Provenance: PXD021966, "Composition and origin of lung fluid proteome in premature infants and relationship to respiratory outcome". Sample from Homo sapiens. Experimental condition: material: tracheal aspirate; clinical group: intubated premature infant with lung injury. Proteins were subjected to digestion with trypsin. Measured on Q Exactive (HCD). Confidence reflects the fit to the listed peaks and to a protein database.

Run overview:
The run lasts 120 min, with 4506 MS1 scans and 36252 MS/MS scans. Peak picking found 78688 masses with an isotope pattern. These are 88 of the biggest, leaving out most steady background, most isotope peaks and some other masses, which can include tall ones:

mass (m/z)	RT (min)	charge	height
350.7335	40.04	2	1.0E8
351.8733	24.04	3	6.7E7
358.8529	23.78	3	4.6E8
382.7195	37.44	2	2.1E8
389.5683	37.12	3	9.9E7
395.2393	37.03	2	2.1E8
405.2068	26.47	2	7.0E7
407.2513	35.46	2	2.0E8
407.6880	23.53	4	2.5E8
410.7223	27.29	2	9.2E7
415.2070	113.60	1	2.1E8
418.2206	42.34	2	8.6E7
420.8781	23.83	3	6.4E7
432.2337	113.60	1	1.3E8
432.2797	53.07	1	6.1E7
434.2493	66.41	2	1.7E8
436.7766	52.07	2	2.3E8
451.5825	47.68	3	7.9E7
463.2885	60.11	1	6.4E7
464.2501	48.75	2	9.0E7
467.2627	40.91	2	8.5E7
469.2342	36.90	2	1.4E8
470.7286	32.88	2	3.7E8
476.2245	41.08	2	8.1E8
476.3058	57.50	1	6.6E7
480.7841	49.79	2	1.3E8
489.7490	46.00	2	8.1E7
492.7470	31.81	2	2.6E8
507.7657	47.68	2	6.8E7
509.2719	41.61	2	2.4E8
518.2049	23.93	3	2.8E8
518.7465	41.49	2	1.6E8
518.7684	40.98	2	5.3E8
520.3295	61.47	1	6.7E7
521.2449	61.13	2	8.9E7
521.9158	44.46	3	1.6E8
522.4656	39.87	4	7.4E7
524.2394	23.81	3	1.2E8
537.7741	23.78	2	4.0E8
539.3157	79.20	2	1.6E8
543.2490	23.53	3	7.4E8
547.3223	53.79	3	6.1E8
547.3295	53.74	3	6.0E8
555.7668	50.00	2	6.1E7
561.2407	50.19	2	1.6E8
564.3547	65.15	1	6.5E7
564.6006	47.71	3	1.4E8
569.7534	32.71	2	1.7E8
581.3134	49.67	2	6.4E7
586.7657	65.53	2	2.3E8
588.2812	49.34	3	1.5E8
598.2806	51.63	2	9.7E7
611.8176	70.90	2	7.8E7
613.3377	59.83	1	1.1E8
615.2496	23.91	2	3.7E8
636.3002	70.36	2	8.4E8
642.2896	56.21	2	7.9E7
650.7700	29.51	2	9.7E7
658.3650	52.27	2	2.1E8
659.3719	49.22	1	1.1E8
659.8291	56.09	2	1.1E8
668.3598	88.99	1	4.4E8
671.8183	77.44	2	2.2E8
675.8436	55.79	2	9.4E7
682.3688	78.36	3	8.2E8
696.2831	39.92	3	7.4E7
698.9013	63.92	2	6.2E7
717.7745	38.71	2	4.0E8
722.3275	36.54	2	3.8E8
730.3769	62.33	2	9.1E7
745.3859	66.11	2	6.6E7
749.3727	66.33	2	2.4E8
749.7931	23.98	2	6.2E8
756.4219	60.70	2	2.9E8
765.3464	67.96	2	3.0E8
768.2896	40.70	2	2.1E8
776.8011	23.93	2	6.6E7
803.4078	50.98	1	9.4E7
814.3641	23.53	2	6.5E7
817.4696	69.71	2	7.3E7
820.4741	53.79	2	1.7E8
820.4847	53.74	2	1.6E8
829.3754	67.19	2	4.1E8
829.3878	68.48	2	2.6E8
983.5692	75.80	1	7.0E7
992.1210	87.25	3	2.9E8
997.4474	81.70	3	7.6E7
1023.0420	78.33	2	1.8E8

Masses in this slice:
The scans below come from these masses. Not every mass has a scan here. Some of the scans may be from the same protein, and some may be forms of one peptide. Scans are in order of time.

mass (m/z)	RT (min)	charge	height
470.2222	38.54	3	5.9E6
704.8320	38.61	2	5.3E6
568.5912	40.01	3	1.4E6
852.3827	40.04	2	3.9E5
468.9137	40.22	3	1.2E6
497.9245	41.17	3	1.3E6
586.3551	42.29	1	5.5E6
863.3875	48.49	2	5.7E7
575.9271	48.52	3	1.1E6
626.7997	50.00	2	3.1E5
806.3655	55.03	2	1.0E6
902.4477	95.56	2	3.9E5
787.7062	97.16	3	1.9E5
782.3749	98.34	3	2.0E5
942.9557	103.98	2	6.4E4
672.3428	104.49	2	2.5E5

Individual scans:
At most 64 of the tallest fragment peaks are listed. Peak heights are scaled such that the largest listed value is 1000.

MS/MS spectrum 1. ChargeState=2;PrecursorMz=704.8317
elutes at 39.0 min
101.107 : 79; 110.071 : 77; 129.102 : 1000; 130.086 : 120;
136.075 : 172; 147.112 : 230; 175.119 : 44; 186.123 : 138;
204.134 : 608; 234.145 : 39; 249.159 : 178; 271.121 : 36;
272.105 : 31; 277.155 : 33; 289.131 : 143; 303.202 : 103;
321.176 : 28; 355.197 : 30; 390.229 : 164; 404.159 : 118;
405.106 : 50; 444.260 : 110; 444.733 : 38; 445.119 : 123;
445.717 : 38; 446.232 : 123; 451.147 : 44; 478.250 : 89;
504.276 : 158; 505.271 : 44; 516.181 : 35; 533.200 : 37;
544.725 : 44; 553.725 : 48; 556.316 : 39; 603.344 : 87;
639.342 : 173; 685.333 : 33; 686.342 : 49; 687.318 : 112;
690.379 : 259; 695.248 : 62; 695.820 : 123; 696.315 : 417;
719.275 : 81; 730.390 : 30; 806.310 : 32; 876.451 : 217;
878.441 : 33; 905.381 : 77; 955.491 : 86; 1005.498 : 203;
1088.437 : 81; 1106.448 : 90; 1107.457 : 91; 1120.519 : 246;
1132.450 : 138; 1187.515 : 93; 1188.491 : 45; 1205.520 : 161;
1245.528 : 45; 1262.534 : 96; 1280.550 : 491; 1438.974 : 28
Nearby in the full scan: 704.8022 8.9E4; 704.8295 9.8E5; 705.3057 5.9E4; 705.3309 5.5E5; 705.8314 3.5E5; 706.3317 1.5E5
Peak assignments: y(1)-H2O (129.102), y(2) (204.134), y(11) (1280.550), prec-NH3^2 (696.315), y(7) (690.379), y(10) (1120.519), y(1) (147.112), y(8) (876.451), y(9) (1005.498), y(4) (390.229), b(10) (1205.520), y(5) (504.276), b(2) (289.131), y(2)-H2O (186.123), prec-H2O^2 (695.820), y(1)-NH3 (130.086), b(3) (404.159), y(3) (303.202), b(11) (1262.534), b(10)-H2O (1187.515), b(9) M+1 (1107.457), b(9) (1106.448), y(6) (603.344), b(9)-H2O (1088.437), b(5) (719.275), a(1) (101.107), b(7) (905.381), int(C[Carbamidomethyl]DE) (405.106), b(9)^2 (553.725), b(10)-NH3 (1188.491), b(11)-NH3 (1245.528), b(9)-H2O^2 (544.725), b(4) (533.200), b(2)-H2O (271.121), b(4)-NH3 (516.181), b(6) (806.310), b(2)-NH3 (272.105)
Leading candidate: KC[Carbamidomethyl]DEWSVNSVGK
Assignment confidence: confident, 99%
From: Serotransferrin (TF, P02787)

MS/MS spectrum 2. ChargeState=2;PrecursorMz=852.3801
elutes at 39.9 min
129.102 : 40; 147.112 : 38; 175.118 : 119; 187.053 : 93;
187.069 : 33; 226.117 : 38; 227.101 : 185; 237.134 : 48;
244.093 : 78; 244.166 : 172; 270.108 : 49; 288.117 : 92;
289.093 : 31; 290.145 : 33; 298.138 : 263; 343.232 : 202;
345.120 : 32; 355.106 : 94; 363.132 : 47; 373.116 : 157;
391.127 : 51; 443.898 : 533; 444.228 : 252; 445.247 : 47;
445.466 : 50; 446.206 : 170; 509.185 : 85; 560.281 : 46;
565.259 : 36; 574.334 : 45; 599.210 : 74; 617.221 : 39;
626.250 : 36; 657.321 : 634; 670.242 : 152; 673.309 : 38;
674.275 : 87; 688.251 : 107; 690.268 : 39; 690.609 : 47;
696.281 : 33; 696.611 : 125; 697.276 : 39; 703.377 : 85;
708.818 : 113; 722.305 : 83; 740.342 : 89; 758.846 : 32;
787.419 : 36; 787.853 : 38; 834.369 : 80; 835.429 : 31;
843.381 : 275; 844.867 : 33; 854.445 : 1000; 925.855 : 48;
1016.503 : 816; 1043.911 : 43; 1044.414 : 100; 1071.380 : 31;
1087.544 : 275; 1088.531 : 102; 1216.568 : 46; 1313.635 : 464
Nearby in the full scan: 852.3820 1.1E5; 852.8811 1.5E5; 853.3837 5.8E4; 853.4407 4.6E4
Peak assignments: y(9) (1016.503), y(12)^2 (657.321), y(12) (1313.635), prec-H2O^2 (843.381), y(10) (1087.544), int(PEA) (298.138), y(3) (343.232), int(PE) (227.101), b(4)-H2O (373.116), b(7)-H2O (670.242), y(13)^2 (708.818), b(7) (688.251), b(3) (288.117), int(PTDECK) (674.275), y(6) (703.377), b(6)-H2O (599.210), b(4) (391.127), b(3)-H2O (270.108), a(4) (363.132), y(11) (1216.568), y(5) (574.334), y(1)-H2O (129.102), b(6) (617.221), y(15)^2 (787.853), y(1) (147.112), b(2) (187.069)
Leading candidate: EGTCPEAPTDECKPVK
Assignment confidence: confident, 99%
From: Serotransferrin (TF, P02787)

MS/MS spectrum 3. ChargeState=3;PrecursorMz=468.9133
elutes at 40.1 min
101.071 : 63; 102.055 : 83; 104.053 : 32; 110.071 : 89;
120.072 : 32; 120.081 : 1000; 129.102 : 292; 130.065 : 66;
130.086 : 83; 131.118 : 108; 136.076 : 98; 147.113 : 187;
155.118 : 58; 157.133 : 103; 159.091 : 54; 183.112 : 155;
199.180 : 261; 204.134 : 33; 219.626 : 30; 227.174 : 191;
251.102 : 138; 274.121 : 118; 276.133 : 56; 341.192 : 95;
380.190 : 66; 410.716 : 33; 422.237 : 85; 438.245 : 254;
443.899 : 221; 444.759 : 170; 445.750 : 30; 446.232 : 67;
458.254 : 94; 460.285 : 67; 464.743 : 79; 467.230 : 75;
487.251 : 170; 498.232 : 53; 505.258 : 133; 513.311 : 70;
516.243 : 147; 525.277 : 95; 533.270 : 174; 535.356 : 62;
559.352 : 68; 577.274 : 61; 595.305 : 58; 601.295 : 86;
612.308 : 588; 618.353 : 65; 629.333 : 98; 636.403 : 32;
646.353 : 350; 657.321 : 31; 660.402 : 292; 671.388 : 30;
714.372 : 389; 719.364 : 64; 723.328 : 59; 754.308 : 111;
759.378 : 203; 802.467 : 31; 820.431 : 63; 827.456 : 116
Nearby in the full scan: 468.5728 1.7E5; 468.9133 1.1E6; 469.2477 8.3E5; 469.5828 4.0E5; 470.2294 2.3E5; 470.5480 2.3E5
Peak assignments: F immonium (120.081), y(6) (612.308), b(5) (646.353), y(1)-H2O (129.102), y(4) (438.245), y(7) (759.378), y(1) (147.113), b(4) (533.270), b(4)-NH3 (516.243), b(5)-NH3 (629.333), y(5) (525.277), y(3) (341.192), H immonium (110.071), b(10)^2 (601.295), y(1)-NH3 (130.086), E immonium (102.055), y(7)^2 (380.190), Q immonium (101.071), int(FQ) (276.133), y(2) (204.134), y(4)^2 (219.626)
Leading candidate: KEFQLFSSPHGK
Assignment confidence: confident, 99%
From: Serotransferrin (TF, P02787)

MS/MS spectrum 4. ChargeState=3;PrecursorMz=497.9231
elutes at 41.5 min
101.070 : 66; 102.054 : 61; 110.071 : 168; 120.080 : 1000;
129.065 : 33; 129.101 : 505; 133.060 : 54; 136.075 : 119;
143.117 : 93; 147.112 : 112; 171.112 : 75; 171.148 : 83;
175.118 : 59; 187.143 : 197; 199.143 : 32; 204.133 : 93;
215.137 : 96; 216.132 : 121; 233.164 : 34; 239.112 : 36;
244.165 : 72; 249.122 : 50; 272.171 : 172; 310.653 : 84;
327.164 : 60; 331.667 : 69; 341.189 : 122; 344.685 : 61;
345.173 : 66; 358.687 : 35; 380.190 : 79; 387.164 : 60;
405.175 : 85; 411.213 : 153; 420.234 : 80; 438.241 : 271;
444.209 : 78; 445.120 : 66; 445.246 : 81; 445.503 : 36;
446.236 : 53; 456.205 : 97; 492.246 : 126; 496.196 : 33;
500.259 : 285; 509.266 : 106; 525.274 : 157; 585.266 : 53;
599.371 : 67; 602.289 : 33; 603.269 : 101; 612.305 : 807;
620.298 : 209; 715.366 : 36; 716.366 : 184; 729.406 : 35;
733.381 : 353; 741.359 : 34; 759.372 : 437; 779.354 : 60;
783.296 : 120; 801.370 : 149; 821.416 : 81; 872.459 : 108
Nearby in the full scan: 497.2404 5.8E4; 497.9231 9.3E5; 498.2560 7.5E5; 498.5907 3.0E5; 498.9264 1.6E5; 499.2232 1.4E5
Relative to scan 3, this peptide measures about 87.03 Da heavier. Shared peaks include that scan's y(1), y(2), y(3), y(4), y(5), y(6), y(7) and y(7)^2. Shifted by that mass: scan 3's b(4) to 620.298 (b(5) here), b(5) to 733.381 (b(6) here).
Peak assignments: F immonium (120.080), y(6) (612.305), y(1)-H2O (129.101), y(7) (759.372), b(6) (733.381), y(4) (438.241), b(5) (620.298), H immonium (110.071), y(5) (525.274), b(4) (492.246), y(3) (341.189), b(2) (216.132), y(1) (147.112), y(8) (872.459), b(5)-NH3 (603.269), y(2) (204.133), int(EFQ) (405.175), b(5)^2 (310.653), y(4)-H2O (420.234), y(7)^2 (380.190), Q immonium (101.070), b(3) (345.173), E immonium (102.054), int(EFQ-H2O) (387.164), b(3)-H2O (327.164), b(6)-H2O (715.366), y(7)-H2O (741.359), b(5)-H2O (602.289)
Leading candidate: SKEFQLFSSPHGK
Assignment confidence: confident, 99%
From: Serotransferrin (TF, P02787)

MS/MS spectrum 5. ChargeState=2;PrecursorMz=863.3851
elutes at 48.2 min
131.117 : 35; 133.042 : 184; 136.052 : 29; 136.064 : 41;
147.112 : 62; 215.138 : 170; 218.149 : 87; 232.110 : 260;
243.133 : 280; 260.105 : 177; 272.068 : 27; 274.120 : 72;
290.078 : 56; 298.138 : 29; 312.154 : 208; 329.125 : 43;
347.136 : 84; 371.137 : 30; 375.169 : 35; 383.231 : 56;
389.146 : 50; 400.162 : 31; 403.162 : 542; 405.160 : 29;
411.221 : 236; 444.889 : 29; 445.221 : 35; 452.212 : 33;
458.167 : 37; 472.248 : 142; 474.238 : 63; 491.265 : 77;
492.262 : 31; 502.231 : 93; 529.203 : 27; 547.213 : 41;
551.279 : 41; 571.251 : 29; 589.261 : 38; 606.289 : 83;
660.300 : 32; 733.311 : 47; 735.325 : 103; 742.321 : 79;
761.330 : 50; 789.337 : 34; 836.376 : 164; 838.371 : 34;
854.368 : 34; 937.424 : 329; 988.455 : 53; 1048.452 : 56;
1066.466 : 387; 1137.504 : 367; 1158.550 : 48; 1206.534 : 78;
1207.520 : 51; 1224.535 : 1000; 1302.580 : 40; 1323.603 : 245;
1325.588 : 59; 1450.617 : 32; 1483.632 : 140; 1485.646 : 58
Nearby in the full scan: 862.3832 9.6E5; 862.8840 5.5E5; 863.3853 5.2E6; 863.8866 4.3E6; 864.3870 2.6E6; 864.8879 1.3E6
Peak assignments: y(11) (1224.535), b(3) (403.162), y(9) (1066.466), y(10) (1137.504), y(8) (937.424), b(2) (243.133), int(C[Carbamidomethyl]V-CO) (232.110), y(12) (1323.603), C(cam) immonium (133.042), int(C[Carbamidomethyl]V) (260.105), a(2) (215.138), y(7) (836.376), y(13) (1483.632), y(6) (735.325), b(4) (502.231), y(2) (218.149), int(C[Carbamidomethyl]VS) (347.136), y(5) (606.289), y(13)^2 (742.321), y(11)-H2O (1206.534), y(4) (491.265), int(C[Carbamidomethyl]I) (274.120), y(4)-NH3 (474.238), y(1) (147.112), y(9)-H2O (1048.452), int(EC[Carbamidomethyl]) (290.078), int(EC[Carbamidomethyl]V) (389.146), y(13)-H2O^2 (733.311), int(C[Carbamidomethyl]VS-H2O) (329.125), b(5) (589.261), a(3) (375.169), b(7) (789.337), b(6) (660.300), int(EC[Carbamidomethyl]V-H2O) (371.137), b(5)-H2O (571.251), int(EC[Carbamidomethyl]-H2O) (272.068)
Leading candidate: IEC[Carbamidomethyl]VSAETTEDC[Carbamidomethyl]IAK
Assignment confidence: confident, 99%
From: Serotransferrin (TF, P02787)

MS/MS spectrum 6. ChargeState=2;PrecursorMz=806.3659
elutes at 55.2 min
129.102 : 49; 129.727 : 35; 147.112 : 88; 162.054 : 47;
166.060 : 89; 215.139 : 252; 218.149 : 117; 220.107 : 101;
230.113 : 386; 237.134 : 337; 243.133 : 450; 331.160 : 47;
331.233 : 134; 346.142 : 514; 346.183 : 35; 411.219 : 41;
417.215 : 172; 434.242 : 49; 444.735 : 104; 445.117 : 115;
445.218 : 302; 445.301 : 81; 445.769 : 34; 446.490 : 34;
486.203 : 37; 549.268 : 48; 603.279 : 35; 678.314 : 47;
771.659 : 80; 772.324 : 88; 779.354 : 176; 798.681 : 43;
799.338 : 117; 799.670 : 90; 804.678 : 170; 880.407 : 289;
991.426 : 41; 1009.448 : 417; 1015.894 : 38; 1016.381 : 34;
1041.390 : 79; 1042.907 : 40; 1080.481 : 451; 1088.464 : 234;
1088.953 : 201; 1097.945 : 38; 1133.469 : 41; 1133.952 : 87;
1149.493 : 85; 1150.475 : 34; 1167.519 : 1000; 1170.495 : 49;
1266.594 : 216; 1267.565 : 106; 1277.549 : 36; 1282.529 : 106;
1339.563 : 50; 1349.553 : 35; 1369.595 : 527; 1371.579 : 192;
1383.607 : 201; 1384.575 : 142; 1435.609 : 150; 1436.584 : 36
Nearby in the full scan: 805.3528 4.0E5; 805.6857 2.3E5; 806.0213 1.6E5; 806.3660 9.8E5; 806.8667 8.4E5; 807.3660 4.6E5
Against scan 5, the neutral mass is about 114.04 Da lighter. The peaks in common include scan 5's b(2), y(1) and y(2). Moved by the same mass: scan 5's y(13) to 1369.595.
Peak assignments: y(11) (1167.519), y(13) (1369.595), b(3) (346.142), y(10) (1080.481), b(2) (243.133), y(9) (1009.448), y(8) (880.407), a(2) (215.139), y(12) (1266.594), y(7) (779.354), y(4)-NH3 (417.215), y(3) (331.233), y(2) (218.149), y(1) (147.112), y(4) (434.242), y(1)-H2O (129.102), y(5) (549.268), y(6) (678.314), b(6) (603.279)
Leading candidate: IECVSAETTEDCIAK
Assignment confidence: confident, 99%
From: Serotransferrin (TF, P02787)

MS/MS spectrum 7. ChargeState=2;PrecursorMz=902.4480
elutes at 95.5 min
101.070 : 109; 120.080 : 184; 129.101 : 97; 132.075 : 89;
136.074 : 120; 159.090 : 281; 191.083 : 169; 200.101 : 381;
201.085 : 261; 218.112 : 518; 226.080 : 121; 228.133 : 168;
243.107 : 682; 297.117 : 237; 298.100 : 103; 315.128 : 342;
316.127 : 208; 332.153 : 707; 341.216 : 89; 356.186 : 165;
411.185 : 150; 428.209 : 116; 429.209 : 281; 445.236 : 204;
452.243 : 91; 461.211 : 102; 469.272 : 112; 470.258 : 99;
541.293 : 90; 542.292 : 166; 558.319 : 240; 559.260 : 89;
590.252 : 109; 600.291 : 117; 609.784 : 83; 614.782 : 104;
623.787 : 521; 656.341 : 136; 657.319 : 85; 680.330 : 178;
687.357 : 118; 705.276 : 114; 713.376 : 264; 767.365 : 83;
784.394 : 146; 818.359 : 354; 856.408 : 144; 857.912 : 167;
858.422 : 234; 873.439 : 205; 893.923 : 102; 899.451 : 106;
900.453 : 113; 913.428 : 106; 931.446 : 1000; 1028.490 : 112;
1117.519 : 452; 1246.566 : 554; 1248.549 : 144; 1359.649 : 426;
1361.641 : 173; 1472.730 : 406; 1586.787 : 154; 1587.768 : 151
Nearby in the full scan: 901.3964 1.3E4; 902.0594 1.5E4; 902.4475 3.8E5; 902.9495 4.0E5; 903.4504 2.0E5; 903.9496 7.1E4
Peak assignments: b(9) (931.446), y(3) (332.153), int(NQ) (243.107), b(11) (1246.566), b(11)^2 (623.787), y(2) (218.112), b(10) (1117.519), b(12) (1359.649), b(13) (1472.730), y(2)-H2O (200.101), b(8) (818.359), y(3)-NH3 (315.128), W immonium (159.090), int(IWE) (429.209), y(2)-NH3 (201.085), y(5) (558.319), int(WE) (316.127), y(7) (873.439), y(4) (445.236), b(12)^2 (680.330), a(2) (191.083), int(LN) (228.133), b(15)^2 (857.912), int(LIWE) (542.292), b(14) (1586.787), y(14)-H2O^2 (784.394), y(7)-NH3 (856.408), y(6) (687.357), y(4)-NH3 (428.209), b(7) (705.276), int(LLNQ) (469.272), Q immonium (101.070), b(6) (590.252), b(9)-H2O (913.428), b(11)-H2O^2 (614.782), b(5) (461.211), prec-NH3^2 (893.923), int(ELLN) (470.258), y(5)-NH3 (541.293), int(LLN) (341.216), b(10)^2 (559.260)
Leading candidate: SMGGKEDLIWELLNQA
Assignment confidence: confident, 99%
From: Serotransferrin (TF, P02787)

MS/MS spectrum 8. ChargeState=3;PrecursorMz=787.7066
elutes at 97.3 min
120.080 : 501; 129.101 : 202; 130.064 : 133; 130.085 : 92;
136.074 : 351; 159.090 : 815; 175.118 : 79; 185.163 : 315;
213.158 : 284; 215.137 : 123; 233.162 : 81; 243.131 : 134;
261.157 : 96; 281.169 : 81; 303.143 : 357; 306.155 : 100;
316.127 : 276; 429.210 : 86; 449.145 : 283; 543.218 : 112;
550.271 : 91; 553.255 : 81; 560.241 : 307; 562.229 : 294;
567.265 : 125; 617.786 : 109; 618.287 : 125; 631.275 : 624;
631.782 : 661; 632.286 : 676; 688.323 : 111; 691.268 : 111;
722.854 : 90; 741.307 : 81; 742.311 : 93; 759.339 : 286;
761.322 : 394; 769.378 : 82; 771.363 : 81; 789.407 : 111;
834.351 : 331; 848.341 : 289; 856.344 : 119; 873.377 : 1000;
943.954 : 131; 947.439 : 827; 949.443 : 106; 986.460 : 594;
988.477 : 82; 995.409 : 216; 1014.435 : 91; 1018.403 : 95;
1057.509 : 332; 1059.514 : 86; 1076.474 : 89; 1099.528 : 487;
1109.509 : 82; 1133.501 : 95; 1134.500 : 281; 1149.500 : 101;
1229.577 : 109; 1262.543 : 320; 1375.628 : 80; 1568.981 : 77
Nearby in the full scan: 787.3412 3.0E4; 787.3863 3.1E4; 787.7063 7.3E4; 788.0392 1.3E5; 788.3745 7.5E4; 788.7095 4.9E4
Peak assignments: y(7) (873.377), b(9) (947.439), W immonium (159.090), b(11)^2 M+1 (632.286), b(11)^2 (631.782), y(5) (631.275), y(8) (986.460), F immonium (120.080), y(9) (1099.528), y(2) (303.143), b(8) (834.351), b(11) (1262.543), y(4) (560.241), y(6) (759.339), int(WE) (316.127), int(EL) (243.131), b(10)^2 (567.265), int(EL-CO) (215.137), y(7)-NH3 (856.344), y(4)-NH3 (543.218), b(12)^2 (688.323), b(10) (1133.501), y(6)-NH3 (742.311), y(9)^2 (550.271), int(IWE) (429.210), b(12) (1375.628)
Leading candidate: SM[Oxidation]GGKEDLIWELLNQAQEHF
Assignment confidence: confident, 99%
From: Serotransferrin (TF, P02787)

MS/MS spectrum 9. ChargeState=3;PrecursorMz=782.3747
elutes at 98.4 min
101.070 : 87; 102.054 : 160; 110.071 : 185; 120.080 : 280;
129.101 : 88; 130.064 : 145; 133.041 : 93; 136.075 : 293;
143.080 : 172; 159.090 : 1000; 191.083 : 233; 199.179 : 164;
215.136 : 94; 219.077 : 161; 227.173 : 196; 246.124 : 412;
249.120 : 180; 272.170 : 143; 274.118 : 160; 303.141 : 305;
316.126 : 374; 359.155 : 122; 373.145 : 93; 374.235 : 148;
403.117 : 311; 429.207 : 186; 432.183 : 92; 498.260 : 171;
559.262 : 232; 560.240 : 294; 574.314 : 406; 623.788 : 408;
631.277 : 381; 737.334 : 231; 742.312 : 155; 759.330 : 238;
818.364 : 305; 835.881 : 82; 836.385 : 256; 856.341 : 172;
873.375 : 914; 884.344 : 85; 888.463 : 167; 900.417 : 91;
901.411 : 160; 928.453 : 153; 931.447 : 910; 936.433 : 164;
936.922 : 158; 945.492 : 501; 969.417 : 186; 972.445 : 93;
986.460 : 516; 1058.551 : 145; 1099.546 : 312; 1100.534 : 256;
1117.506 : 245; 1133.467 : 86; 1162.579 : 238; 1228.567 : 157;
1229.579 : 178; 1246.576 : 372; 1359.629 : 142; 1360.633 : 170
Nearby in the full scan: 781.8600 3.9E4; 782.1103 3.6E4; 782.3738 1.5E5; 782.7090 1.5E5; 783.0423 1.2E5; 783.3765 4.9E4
Compared with scan 8, this peptide measures about 16.00 Da lighter. Recurring here: that scan's y(2), y(4), y(5), y(6), y(7), y(8) and y(9). Moved by the same mass, divided by the ion's charge: scan 8's b(8) to 818.364, b(9) to 931.447, b(10)^2 to 559.262, b(11)^2 to 623.788.
Peak assignments: W immonium (159.090), y(7) (873.375), b(9) (931.447), y(8) (986.460), b(11)^2 (623.788), y(5) (631.277), int(WE) (316.126), b(11) (1246.576), y(9) (1099.546), y(2) (303.141), b(8) (818.364), y(4) (560.240), F immonium (120.080), y(6) (759.330), a(2) (191.083), b(10)^2 (559.262), int(LI) (227.173), int(IWE) (429.207), H immonium (110.071), y(7)-NH3 (856.341), int(LI-CO) (199.179), b(2) (219.077), E immonium (102.054), y(6)-NH3 (742.312), y(3) (432.183), Q immonium (101.070)
Leading candidate: SMGGKEDLIWELLNQAQEHF
Assignment confidence: confident, 99%
From: Serotransferrin (TF, P02787)

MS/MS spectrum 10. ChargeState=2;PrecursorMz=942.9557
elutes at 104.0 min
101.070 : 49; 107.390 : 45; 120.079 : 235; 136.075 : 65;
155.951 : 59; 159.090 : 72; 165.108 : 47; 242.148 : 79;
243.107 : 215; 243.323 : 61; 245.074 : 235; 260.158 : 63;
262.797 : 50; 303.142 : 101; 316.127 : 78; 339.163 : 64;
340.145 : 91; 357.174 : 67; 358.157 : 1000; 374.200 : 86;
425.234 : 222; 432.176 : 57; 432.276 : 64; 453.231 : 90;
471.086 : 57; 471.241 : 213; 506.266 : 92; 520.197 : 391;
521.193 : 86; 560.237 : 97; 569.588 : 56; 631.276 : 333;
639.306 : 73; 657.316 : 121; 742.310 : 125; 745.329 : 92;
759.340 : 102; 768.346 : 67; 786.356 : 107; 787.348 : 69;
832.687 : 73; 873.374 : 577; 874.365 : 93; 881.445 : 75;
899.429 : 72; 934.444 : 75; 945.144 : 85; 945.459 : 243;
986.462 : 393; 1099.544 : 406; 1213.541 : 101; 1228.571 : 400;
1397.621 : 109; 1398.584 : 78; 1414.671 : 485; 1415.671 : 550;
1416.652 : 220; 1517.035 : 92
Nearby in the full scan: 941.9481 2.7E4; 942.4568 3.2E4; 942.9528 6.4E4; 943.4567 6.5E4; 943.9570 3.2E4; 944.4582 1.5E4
Compared with scan 9, the neutral mass is about 460.21 Da lighter. The peaks in common include that scan's y(2), y(4), y(5), y(6), y(7), y(8) and y(9). Moved by the same mass: that scan's b(8) to 358.157 (b(3) here), b(9) to 471.241 (b(4) here), b(11) to 786.356 (b(6) here).
Peak assignments: b(3) (358.157), y(7) (873.374), y(11) M+1 (1415.671), y(11) (1414.671), y(9) (1099.544), y(10) (1228.571), y(8) (986.462), y(5) (631.276), F immonium (120.079), b(2) (245.074), int(NQ) (243.107), b(4) (471.241), y(6)-NH3 (742.310), b(5) (657.316), y(11)-NH3 (1397.621), b(6) (786.356), y(6) (759.340), y(2) (303.142), y(4) (560.237), b(3)-H2O (340.145), b(4)-H2O (453.231), int(WE) (316.127), prec-NH3^2 (934.444), b(5)-H2O (639.306), W immonium (159.090), b(7) (899.429), b(6)-H2O (768.346), Q immonium (101.070)
Leading candidate: EDLIWELLNQAQEHF
Assignment confidence: confident, 99%
From: Serotransferrin (TF, P02787)

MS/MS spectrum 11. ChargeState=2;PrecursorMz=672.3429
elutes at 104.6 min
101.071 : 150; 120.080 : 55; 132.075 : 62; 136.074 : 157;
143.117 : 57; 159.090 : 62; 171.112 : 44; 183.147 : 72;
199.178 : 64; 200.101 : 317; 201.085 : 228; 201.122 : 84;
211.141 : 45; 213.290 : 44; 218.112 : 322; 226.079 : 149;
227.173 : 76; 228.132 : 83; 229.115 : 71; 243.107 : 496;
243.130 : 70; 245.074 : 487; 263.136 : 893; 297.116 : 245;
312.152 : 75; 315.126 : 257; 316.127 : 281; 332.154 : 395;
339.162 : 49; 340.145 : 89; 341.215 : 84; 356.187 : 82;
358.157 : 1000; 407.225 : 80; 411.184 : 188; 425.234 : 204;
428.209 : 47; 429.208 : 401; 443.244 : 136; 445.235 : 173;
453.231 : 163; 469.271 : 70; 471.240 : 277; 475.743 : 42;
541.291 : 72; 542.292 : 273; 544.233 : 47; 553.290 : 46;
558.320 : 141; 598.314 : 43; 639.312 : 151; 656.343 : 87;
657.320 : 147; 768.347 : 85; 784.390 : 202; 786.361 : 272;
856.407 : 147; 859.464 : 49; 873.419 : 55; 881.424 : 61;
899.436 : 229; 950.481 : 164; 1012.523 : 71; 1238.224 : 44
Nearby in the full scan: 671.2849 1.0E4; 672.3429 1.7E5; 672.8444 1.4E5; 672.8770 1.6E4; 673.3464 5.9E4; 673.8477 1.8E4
Against scan 7, this peptide measures about 460.21 Da lighter. The peaks in common include scan 7's y(2), y(3), y(4) and y(5). Moved by the same mass: scan 7's b(8) to 358.157 (b(3) here), b(9) to 471.240 (b(4) here), b(10) to 657.320 (b(5) here), b(11) to 786.361 (b(6) here), b(12) to 899.436 (b(7) here).
Peak assignments: b(3) (358.157), int(NQ) (243.107), b(2) (245.074), int(IWE) (429.208), y(3) (332.154), y(2) (218.112), y(2)-H2O (200.101), int(WE) (316.127), b(4) (471.240), int(LIWE) (542.292), b(6) (786.361), y(3)-NH3 (315.126), b(7) (899.436), y(2)-NH3 (201.085), y(4) (445.235), b(4)-H2O (453.231), b(5)-H2O (639.312), Q immonium (101.071), y(7)-NH3 (856.407), b(5) (657.320), y(5) (558.320), a(4) (443.244), b(3)-H2O (340.145), b(6)-H2O (768.347), int(LLN) (341.215), int(DL-CO) (201.122), int(LN) (228.132), int(LNQ) (356.187), int(LI) (227.173), y(5)-NH3 (541.291), int(DL) (229.115), b(8) (1012.523), int(LLNQ) (469.271), int(EL) (243.130), int(LI-CO) (199.178), W immonium (159.090), b(7)-H2O (881.424), y(4)-NH3 (428.209)
Leading candidate: EDLIWELLNQA
Assignment confidence: confident, 99%
From: Serotransferrin (TF, P02787)

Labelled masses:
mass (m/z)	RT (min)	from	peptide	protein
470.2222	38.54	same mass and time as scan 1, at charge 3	KC[Carbamidomethyl]DEWSVNSVGK	TF
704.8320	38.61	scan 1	KC[Carbamidomethyl]DEWSVNSVGK	TF
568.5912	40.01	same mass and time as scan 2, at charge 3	EGTCPEAPTDECKPVK	TF
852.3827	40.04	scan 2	EGTCPEAPTDECKPVK	TF
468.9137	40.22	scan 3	KEFQLFSSPHGK	TF
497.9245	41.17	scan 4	SKEFQLFSSPHGK	TF
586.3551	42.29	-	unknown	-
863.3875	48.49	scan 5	IEC[Carbamidomethyl]VSAETTEDC[Carbamidomethyl]IAK	TF
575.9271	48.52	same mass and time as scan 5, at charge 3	IEC[Carbamidomethyl]VSAETTEDC[Carbamidomethyl]IAK	TF
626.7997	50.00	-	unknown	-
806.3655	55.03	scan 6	IECVSAETTEDCIAK	TF
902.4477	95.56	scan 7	SMGGKEDLIWELLNQA	TF
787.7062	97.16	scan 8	SM[Oxidation]GGKEDLIWELLNQAQEHF	TF
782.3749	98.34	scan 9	SMGGKEDLIWELLNQAQEHF	TF
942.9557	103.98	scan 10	EDLIWELLNQAQEHF	TF
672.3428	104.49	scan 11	EDLIWELLNQA	TF

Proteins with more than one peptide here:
- Scans 1, 2, 3, 4, 5, 6, 7, 8, 9, 10 and 11: 9 peptides of Serotransferrin (TF, P02787). These scans cover residues 274-293, 298-310, 347-362 and 373-399 of its 698 residues.